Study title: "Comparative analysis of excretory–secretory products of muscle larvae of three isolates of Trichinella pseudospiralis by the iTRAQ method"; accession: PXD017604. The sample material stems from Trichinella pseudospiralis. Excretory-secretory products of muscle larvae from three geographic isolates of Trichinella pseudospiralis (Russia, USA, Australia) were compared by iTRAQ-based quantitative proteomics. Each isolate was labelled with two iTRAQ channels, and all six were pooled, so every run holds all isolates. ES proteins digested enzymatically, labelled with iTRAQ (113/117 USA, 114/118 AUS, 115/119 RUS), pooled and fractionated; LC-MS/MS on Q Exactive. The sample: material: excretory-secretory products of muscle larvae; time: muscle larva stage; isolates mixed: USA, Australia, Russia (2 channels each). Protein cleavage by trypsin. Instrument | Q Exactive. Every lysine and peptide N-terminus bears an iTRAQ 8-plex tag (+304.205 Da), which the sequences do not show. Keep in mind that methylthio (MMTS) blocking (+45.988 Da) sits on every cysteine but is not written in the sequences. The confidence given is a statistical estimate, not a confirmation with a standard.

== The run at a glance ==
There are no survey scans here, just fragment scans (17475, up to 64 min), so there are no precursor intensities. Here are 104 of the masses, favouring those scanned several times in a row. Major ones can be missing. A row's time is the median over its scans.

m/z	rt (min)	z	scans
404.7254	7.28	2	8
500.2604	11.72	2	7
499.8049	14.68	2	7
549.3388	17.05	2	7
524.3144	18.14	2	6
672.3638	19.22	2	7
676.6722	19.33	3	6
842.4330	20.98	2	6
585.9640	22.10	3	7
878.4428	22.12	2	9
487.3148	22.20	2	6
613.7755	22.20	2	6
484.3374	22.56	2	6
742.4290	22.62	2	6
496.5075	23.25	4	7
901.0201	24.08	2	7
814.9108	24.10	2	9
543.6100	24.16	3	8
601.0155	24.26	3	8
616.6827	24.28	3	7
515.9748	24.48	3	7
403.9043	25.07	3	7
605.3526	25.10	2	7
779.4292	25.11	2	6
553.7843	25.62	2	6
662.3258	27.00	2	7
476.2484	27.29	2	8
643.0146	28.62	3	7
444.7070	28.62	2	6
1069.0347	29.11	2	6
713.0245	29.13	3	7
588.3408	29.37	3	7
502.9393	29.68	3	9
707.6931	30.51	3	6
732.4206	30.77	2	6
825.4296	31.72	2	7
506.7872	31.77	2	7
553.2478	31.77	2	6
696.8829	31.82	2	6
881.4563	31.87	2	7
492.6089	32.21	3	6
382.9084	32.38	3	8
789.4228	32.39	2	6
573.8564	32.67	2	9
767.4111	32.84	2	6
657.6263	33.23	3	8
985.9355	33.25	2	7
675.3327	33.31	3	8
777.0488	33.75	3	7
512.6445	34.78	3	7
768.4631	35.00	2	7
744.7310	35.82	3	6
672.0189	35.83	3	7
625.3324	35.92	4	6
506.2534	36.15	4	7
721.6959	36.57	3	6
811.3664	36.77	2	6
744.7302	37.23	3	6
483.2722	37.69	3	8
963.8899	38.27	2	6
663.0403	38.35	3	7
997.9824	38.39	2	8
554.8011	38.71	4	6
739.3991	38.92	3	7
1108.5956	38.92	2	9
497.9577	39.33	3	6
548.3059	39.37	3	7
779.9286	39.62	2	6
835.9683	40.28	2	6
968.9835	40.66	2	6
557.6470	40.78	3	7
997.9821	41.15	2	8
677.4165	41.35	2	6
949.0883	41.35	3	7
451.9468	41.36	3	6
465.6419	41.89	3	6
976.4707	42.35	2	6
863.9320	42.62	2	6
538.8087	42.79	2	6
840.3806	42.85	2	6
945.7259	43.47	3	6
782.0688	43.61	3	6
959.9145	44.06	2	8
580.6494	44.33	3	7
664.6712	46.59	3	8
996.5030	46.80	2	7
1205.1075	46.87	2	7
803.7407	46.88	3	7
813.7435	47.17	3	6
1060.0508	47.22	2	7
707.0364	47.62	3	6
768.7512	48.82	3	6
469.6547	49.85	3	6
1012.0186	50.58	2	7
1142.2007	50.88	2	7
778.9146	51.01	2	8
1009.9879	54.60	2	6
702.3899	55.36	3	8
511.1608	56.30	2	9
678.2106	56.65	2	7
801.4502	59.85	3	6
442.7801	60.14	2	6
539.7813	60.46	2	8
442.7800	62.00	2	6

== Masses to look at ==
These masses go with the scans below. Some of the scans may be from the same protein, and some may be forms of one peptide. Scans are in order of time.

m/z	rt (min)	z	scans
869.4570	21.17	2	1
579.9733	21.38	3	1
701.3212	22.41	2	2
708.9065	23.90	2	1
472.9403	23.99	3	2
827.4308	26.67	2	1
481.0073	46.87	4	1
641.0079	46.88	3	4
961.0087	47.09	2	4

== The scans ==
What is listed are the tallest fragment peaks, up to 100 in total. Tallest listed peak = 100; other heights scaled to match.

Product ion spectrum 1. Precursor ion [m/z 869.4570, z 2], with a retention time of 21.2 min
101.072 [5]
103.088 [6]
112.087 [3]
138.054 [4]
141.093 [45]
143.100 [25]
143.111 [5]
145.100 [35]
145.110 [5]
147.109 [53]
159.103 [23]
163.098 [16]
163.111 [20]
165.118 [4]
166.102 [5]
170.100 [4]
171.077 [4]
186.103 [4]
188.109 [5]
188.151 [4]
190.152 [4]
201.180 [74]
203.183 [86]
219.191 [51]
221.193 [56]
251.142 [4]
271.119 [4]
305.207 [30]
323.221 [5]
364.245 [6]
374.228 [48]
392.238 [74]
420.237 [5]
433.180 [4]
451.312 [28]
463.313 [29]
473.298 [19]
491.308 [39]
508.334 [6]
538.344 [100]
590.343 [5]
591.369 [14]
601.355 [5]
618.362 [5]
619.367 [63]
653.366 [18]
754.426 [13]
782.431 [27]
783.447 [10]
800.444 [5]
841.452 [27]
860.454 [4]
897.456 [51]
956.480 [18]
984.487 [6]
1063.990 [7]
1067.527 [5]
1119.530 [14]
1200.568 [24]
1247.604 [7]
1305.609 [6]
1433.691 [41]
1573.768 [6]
Fragment annotation: 364.245 -> a1, 392.238 -> b1, 451.312 -> y1, 463.313 -> a2, 473.298 -> b2-H2O, 491.308 -> b2, 538.344 -> y2, 591.369 -> a3, 601.355 -> b3-H2O, 619.367 -> b3, 653.366 -> y3, 754.426 -> y4, 782.431 -> b4, 841.452 -> y5, 860.454 -> parent-H2O²⁺, 897.456 -> b5, 956.480 -> y6, 984.487 -> b6, 1067.527 -> b7-H2O, 1119.530 -> y7, 1200.568 -> b8, 1247.604 -> y8
Candidate: SVQYDSTDSK, 99%
Source protein: Uncharacterized protein (T4D_6606, A0A0V1FU42)

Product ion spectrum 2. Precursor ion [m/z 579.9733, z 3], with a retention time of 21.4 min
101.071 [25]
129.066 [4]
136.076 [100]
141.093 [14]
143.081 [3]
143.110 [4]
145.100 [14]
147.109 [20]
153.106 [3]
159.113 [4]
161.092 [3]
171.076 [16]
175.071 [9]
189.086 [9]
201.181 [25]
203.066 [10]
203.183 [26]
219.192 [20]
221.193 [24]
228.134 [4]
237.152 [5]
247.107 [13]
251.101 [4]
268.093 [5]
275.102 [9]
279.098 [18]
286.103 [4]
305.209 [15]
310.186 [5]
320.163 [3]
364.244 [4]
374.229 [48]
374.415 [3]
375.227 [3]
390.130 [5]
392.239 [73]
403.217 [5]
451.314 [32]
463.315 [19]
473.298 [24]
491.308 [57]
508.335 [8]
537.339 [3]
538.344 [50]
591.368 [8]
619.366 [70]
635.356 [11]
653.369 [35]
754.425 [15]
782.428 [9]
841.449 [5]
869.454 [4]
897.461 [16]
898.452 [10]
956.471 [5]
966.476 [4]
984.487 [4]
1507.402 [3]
The same neutral mass as scan 1, in a different charge state and at about the same time. Recurring here: scan 1's b5, b6, y1, y2, y3, y4, y5 and y6.
Fragment annotation: 101.071 -> Q immonium, 136.076 -> Y immonium, 161.092 -> internal-ST-CO, 171.076 -> internal-ST-H2O, 175.071 -> internal-DS-CO, 189.086 -> internal-ST, 203.066 -> internal-DS, 228.134 -> internal-VQ, 305.209 -> intact tag, 364.244 -> a1, 392.239 -> b1, 451.314 -> y1, 463.315 -> a2, 473.298 -> b2-H2O, 491.308 -> b2, 538.344 -> y2, 591.368 -> a3, 619.366 -> b3, 635.356 -> y3-H2O, 653.369 -> y3, 754.425 -> y4, 782.428 -> b4, 841.449 -> y5, 869.454 -> parent²⁺, 897.461 -> b5, 956.471 -> y6, 966.476 -> b6-H2O, 984.487 -> b6
Candidate: SVQYDSTDSK, 99%
Source protein: Uncharacterized protein (T4D_6606, A0A0V1FU42)

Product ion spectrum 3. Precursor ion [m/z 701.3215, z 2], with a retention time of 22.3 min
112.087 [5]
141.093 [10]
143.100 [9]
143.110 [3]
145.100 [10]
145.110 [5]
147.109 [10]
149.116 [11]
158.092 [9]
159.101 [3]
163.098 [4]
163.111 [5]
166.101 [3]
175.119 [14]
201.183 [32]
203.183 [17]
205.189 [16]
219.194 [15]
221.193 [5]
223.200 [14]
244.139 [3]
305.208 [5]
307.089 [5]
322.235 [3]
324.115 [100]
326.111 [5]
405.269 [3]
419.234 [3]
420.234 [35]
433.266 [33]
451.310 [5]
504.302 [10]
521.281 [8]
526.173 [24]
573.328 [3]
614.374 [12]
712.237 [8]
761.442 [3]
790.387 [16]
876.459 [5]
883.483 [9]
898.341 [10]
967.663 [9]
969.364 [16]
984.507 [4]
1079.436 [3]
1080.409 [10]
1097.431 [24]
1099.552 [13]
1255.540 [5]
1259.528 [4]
Fragment annotation: 112.087 -> R-NH3 immonium, 158.092 -> y1-NH3, 175.119 -> y1, 307.089 -> y2-NH3, 324.115 -> y2, 405.269 -> a1, 433.266 -> b1, 504.302 -> b2, 526.173 -> y4, 573.328 -> b3-H2O, 712.237 -> y6, 761.442 -> b5, 876.459 -> b6, 898.341 -> y8, 969.364 -> y9
Candidate: QASVADSDCR, 99%
Source protein: Uncharacterized protein (T4D_6606, A0A0V1FU42)

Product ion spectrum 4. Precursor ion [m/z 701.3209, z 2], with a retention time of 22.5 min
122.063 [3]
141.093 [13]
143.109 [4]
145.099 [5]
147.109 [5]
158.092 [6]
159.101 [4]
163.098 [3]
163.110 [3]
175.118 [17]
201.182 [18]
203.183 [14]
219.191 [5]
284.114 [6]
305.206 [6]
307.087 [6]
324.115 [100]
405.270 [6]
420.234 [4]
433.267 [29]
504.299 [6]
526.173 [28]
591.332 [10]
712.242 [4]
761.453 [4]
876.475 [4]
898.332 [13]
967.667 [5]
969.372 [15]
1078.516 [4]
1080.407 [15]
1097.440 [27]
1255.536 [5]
Same precursor as scan 3 and at about the same time. The peaks in common include that scan's b5, b6, y1, y2, y4, y6, y8 and y9.
Fragment annotation: 158.092 -> y1-NH3, 175.118 -> y1, 307.087 -> y2-NH3, 324.115 -> y2, 405.270 -> a1, 433.267 -> b1, 504.299 -> b2, 526.173 -> y4, 591.332 -> b3, 712.242 -> y6, 761.453 -> b5, 876.475 -> b6, 898.332 -> y8, 969.372 -> y9, 1078.516 -> b8
Candidate: QASVADSDCR, 99%
Source protein: Uncharacterized protein (T4D_6606, A0A0V1FU42)

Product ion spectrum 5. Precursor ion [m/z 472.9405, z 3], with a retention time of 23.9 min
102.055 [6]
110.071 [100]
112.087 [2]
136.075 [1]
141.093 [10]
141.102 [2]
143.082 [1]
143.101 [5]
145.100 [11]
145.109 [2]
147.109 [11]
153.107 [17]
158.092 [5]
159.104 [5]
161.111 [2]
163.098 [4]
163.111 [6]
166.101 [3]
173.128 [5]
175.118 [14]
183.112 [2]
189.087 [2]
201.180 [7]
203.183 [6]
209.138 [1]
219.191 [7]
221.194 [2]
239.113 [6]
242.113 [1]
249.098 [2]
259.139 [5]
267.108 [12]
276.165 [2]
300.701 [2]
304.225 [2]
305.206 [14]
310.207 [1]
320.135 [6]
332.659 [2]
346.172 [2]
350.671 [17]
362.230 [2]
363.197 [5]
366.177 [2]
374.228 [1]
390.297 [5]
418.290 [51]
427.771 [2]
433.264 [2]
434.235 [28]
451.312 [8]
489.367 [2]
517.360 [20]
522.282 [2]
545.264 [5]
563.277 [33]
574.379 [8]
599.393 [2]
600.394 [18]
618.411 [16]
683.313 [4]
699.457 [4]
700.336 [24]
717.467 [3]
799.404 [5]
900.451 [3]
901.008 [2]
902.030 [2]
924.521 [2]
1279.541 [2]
Fragment annotation: 102.055 -> E immonium, 110.071 -> H immonium, 112.087 -> R-NH3 immonium, 158.092 -> y1-NH3, 175.118 -> y1, 189.087 -> internal-ST, 239.113 -> internal-HE-CO, 249.098 -> internal-HE-H2O, 259.139 -> y2-NH3, 267.108 -> internal-HE, 276.165 -> y2, 346.172 -> y3-NH3, 350.671 -> y6²⁺, 363.197 -> y3, 366.177 -> internal-VHE, 390.297 -> a1, 418.290 -> b1, 427.771 -> b5²⁺, 434.235 -> y4, 489.367 -> a2, 517.360 -> b2, 545.264 -> y5-H2O, 563.277 -> y5, 600.394 -> b3-H2O, 618.411 -> b3, 683.313 -> y6-NH3, 700.336 -> y6, 799.404 -> y7, 900.451 -> y8
Candidate: LVTVHEASTR, 99%
Source protein: Uncharacterized protein (T4D_6606, A0A0V1FU42)

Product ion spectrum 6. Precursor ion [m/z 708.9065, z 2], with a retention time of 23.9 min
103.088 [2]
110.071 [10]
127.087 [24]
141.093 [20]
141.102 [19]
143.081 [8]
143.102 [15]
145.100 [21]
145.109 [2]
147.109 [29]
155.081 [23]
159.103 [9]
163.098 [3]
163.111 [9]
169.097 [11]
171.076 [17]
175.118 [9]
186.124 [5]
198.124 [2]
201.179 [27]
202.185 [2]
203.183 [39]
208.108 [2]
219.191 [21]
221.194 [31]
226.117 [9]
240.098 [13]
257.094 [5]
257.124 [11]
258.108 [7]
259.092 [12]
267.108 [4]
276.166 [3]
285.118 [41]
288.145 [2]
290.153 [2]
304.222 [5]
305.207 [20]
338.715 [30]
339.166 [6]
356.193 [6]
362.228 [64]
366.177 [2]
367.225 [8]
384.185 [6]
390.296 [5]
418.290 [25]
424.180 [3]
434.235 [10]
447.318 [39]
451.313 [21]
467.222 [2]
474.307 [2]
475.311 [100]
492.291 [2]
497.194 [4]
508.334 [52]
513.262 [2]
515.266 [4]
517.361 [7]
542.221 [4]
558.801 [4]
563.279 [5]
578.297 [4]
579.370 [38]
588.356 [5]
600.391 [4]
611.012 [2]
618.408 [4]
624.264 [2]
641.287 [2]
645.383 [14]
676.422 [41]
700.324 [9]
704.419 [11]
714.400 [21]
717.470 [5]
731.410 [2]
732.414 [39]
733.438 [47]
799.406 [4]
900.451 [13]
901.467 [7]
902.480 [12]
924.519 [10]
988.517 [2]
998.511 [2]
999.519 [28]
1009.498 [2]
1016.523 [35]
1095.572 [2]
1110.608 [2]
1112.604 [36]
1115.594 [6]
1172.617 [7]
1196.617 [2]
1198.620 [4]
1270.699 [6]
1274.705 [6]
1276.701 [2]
The same neutral mass as scan 5, in a different charge state and at about the same time. Recurring here: that scan's b3, y1, y2, y4, y5, y6, y7 and y8.
Fragment annotation: 110.071 -> H immonium, 175.118 -> y1, 276.166 -> y2, 390.296 -> a1, 418.290 -> b1, 434.235 -> y4, 492.291 -> b6²⁺, 517.361 -> b2, 563.279 -> y5, 600.391 -> b3-H2O, 618.408 -> b3, 700.324 -> y6, 717.470 -> b4, 799.406 -> y7, 900.451 -> y8, 999.519 -> y9
Candidate: LVTVHEASTR, 90%
Source protein: Uncharacterized protein (T4D_6606, A0A0V1FU42)

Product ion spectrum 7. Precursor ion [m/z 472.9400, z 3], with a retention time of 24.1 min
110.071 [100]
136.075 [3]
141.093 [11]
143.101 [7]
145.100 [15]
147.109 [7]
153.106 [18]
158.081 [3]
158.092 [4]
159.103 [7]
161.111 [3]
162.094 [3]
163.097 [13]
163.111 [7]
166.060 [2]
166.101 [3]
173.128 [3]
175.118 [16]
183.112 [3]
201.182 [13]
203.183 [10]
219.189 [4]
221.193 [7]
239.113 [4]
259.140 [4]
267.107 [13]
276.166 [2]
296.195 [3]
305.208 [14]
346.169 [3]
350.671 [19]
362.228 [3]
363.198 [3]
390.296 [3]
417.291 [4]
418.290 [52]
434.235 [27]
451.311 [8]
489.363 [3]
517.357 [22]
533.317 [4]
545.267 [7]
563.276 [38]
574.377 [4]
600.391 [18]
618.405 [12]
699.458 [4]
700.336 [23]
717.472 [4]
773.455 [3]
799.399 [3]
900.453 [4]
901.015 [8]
Same neutral mass as scan 6, in a different charge state and at about the same time. The peaks in common include that scan's b4, y1, y2, y4, y5, y6, y7 and y8.
Fragment annotation: 110.071 -> H immonium, 158.092 -> y1-NH3, 175.118 -> y1, 239.113 -> internal-HE-CO, 259.140 -> y2-NH3, 267.107 -> internal-HE, 276.166 -> y2, 346.169 -> y3-NH3, 350.671 -> y6²⁺, 363.198 -> y3, 390.296 -> a1, 418.290 -> b1, 434.235 -> y4, 489.363 -> a2, 517.357 -> b2, 545.267 -> y5-H2O, 563.276 -> y5, 600.391 -> b3-H2O, 618.405 -> b3, 699.458 -> b4-H2O, 700.336 -> y6, 717.472 -> b4, 799.399 -> y7, 900.453 -> y8
Candidate: LVTVHEASTR, 99%
Source protein: Uncharacterized protein (T4D_6606, A0A0V1FU42)

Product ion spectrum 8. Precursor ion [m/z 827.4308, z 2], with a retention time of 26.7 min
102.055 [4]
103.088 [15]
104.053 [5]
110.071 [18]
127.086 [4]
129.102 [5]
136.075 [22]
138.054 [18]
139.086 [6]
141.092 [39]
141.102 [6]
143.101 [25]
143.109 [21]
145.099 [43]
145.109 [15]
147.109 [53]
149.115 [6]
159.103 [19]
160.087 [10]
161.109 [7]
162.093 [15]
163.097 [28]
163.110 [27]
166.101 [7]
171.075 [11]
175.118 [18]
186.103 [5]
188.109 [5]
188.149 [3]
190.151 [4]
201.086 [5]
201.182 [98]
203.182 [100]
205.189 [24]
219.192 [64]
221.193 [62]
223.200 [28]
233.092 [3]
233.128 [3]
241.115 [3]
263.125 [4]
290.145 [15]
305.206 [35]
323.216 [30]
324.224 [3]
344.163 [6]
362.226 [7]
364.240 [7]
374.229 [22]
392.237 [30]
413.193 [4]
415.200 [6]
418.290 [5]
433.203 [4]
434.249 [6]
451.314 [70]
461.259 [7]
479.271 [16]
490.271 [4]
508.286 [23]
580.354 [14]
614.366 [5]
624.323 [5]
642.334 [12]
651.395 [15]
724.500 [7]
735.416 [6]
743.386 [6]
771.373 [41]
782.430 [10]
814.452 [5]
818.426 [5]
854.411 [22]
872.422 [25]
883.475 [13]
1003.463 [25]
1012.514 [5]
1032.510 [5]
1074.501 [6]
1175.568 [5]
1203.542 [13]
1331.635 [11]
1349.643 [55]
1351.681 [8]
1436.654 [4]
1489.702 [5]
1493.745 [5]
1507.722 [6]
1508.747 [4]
Fragment annotation: 102.055 -> E immonium, 104.053 -> M immonium, 136.075 -> Y immonium, 364.240 -> a1, 392.237 -> b1, 451.314 -> y1, 461.259 -> b2-H2O, 479.271 -> b2, 580.354 -> y2, 624.323 -> b3-H2O, 642.334 -> b3, 651.395 -> y3, 771.373 -> b4, 782.430 -> y4, 818.426 -> parent-H2O²⁺, 854.411 -> b5-H2O, 872.422 -> b5, 883.475 -> y5, 1003.463 -> b6, 1012.514 -> y6, 1074.501 -> b7, 1175.568 -> y7, 1203.542 -> b8
Candidate: SSYETMAEK, 99%
Source protein: Uncharacterized protein (T4D_6606, A0A0V1FU42)

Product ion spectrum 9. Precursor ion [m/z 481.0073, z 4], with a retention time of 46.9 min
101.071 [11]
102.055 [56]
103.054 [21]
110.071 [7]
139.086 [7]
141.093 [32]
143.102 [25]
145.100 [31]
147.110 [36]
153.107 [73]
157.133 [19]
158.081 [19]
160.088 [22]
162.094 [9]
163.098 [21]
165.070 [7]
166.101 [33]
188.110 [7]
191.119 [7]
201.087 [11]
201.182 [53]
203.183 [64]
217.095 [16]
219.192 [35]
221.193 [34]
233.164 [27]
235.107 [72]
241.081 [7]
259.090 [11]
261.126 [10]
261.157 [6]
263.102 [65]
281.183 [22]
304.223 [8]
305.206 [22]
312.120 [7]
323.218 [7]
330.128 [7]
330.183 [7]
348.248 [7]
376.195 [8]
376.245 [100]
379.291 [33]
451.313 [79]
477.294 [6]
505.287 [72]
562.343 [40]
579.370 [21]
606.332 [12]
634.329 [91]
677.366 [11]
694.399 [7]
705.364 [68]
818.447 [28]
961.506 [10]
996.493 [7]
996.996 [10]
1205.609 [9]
Fragment annotation: 101.071 -> Q immonium, 102.055 -> E immonium, 330.128 -> internal-EEA, 348.248 -> a1, 376.245 -> b1, 451.313 -> y1, 477.294 -> a2, 505.287 -> b2, 562.343 -> y2-NH3, 579.370 -> y2, 606.332 -> a3, 634.329 -> b3, 677.366 -> y3-NH3, 694.399 -> y3, 705.364 -> b4, 818.447 -> b5
Candidate: AEEALFDFDQK, 99%
Source protein: Uncharacterized protein (T4D_6606, A0A0V1FU42)

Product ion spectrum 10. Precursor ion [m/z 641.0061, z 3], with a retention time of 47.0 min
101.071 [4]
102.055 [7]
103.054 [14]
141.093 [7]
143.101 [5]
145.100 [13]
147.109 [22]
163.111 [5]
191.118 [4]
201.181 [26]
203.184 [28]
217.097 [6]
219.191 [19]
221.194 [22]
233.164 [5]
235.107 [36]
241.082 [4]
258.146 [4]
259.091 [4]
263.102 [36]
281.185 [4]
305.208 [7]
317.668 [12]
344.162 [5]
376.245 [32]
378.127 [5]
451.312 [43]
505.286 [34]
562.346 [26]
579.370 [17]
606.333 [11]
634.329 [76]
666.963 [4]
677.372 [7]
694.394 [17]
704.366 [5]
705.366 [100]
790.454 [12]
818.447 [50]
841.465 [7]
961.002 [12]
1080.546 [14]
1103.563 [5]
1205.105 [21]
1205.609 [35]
The same neutral mass as scan 9, at another charge and at about the same time. Recurring here: that scan's b1, b2, b3, b4, b5, y1, y2 and y3.
Fragment annotation: 101.071 -> Q immonium, 102.055 -> E immonium, 235.107 -> internal-FD-CO, 259.091 -> internal-EE, 263.102 -> internal-FD, 305.208 -> intact tag, 376.245 -> b1, 378.127 -> internal-DFD, 451.312 -> y1, 505.286 -> b2, 562.346 -> y2-NH3, 579.370 -> y2, 606.333 -> a3, 634.329 -> b3, 677.372 -> y3-NH3, 694.394 -> y3, 705.366 -> b4, 790.454 -> a5, 818.447 -> b5, 841.465 -> y4, 961.002 -> parent²⁺, 1080.546 -> b7, 1103.563 -> y6
Candidate: AEEALFDFDQK, 99%
Source protein: Uncharacterized protein (T4D_6606, A0A0V1FU42)

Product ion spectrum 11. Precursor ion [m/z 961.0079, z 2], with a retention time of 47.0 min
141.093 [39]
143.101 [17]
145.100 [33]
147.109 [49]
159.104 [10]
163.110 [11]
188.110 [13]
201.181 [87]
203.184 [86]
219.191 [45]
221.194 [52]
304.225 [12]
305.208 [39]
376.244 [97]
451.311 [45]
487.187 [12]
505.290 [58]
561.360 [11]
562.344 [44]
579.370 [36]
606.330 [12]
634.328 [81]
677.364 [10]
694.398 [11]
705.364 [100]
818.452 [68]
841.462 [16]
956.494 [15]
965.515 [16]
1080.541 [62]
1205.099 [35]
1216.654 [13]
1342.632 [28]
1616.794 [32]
Same neutral mass as scan 9, at another charge and at about the same time. The peaks in common include scan 9's b1, b2, b3, b4, b5, y1, y2 and y3.
Fragment annotation: 305.208 -> intact tag, 376.244 -> b1, 451.311 -> y1, 505.290 -> b2, 561.360 -> y2-H2O, 562.344 -> y2-NH3, 579.370 -> y2, 606.330 -> a3, 634.328 -> b3, 677.364 -> y3-NH3, 694.398 -> y3, 705.364 -> b4, 818.452 -> b5, 841.462 -> y4, 956.494 -> y5, 965.515 -> b6, 1080.541 -> b7, 1342.632 -> b9
Candidate: AEEALFDFDQK, 99%
Source protein: Uncharacterized protein (T4D_6606, A0A0V1FU42)

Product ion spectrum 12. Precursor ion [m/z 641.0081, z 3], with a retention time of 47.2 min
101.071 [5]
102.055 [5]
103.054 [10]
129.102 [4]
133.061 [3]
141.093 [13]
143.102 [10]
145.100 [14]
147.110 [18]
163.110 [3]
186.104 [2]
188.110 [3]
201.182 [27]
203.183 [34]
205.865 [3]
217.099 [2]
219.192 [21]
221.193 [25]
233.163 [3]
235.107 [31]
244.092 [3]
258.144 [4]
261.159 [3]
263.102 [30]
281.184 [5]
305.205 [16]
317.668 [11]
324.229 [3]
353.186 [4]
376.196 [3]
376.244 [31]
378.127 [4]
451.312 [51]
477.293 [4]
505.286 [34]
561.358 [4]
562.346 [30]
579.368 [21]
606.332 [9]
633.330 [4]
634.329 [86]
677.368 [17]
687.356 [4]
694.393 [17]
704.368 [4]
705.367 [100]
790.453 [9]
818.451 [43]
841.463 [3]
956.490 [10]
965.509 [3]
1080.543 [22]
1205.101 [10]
Same neutral mass as scan 11, in a different charge state and at about the same time. The peaks in common include scan 11's b5, b6, b7, y1, y2, y3, y4 and y5.
Fragment annotation: 102.055 -> E immonium, 233.163 -> internal-LF-CO, 235.107 -> internal-FD-CO, 244.092 -> internal-DQ, 261.159 -> internal-LF, 263.102 -> internal-FD, 376.244 -> b1, 378.127 -> internal-DFD, 451.312 -> y1, 477.293 -> a2, 505.286 -> b2, 561.358 -> y2-H2O, 562.346 -> y2-NH3, 579.368 -> y2, 606.332 -> a3, 634.329 -> b3, 677.368 -> y3-NH3, 687.356 -> b4-H2O, 694.393 -> y3, 705.367 -> b4, 790.453 -> a5, 818.451 -> b5, 841.463 -> y4, 956.490 -> y5, 965.509 -> b6, 1080.543 -> b7
Candidate: AEEALFDFDQK, 99%
Source protein: Uncharacterized protein (T4D_6606, A0A0V1FU42)

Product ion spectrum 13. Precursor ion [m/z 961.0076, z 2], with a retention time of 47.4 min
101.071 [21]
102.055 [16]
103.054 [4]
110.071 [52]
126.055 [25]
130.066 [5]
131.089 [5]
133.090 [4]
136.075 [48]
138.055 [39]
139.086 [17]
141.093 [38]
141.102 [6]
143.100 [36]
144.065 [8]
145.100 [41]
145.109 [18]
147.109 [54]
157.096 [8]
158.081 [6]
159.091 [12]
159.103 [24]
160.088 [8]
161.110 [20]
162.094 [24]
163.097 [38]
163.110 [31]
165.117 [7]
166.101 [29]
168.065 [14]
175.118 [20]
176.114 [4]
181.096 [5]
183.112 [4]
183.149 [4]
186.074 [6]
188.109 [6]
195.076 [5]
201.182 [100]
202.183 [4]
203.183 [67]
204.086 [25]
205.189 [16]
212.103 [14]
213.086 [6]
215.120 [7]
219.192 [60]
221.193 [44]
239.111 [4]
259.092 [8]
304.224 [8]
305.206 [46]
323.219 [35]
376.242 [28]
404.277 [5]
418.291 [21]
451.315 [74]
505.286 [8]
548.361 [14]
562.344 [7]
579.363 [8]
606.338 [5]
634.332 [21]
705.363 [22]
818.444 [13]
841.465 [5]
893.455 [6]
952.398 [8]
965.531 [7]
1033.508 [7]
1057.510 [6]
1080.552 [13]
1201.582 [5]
Same neutral mass as scan 9, at another charge. Shared peaks include scan 9's b1, b2, b3, b4, b5, y1 and y2.
Fragment annotation: 101.071 -> Q immonium, 102.055 -> E immonium, 376.242 -> b1, 451.315 -> y1, 505.286 -> b2, 562.344 -> y2-NH3, 579.363 -> y2, 606.338 -> a3, 634.332 -> b3, 705.363 -> b4, 818.444 -> b5, 841.465 -> y4, 965.531 -> b6, 1080.552 -> b7
Candidate: AEEALFDFDQK, 90%
Source protein: Uncharacterized protein (T4D_6606, A0A0V1FU42)

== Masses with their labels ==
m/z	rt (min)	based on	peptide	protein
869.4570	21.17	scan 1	SVQYDSTDSK	Uncharacterized protein (A0A0V1FU42)
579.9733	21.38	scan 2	SVQYDSTDSK	Uncharacterized protein (A0A0V1FU42)
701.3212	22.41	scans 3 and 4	QASVADSDCR	Uncharacterized protein (A0A0V1FU42)
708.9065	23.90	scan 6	LVTVHEASTR	Uncharacterized protein (A0A0V1FU42)
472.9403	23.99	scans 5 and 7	LVTVHEASTR	Uncharacterized protein (A0A0V1FU42)
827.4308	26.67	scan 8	SSYETMAEK	Uncharacterized protein (A0A0V1FU42)
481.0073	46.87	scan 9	AEEALFDFDQK	Uncharacterized protein (A0A0V1FU42)
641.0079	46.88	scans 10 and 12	AEEALFDFDQK	Uncharacterized protein (A0A0V1FU42)
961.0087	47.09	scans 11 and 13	AEEALFDFDQK	Uncharacterized protein (A0A0V1FU42)

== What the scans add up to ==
- Scans 1, 2, 3, 4, 5, 6, 7, 8, 9, 10, 11, 12 and 13: 5 peptides of Uncharacterized protein (T4D_6606, A0A0V1FU42). These scans cover residues 69-78, 85-93, 137-146, 151-161 and 170-179 of its 236 residues.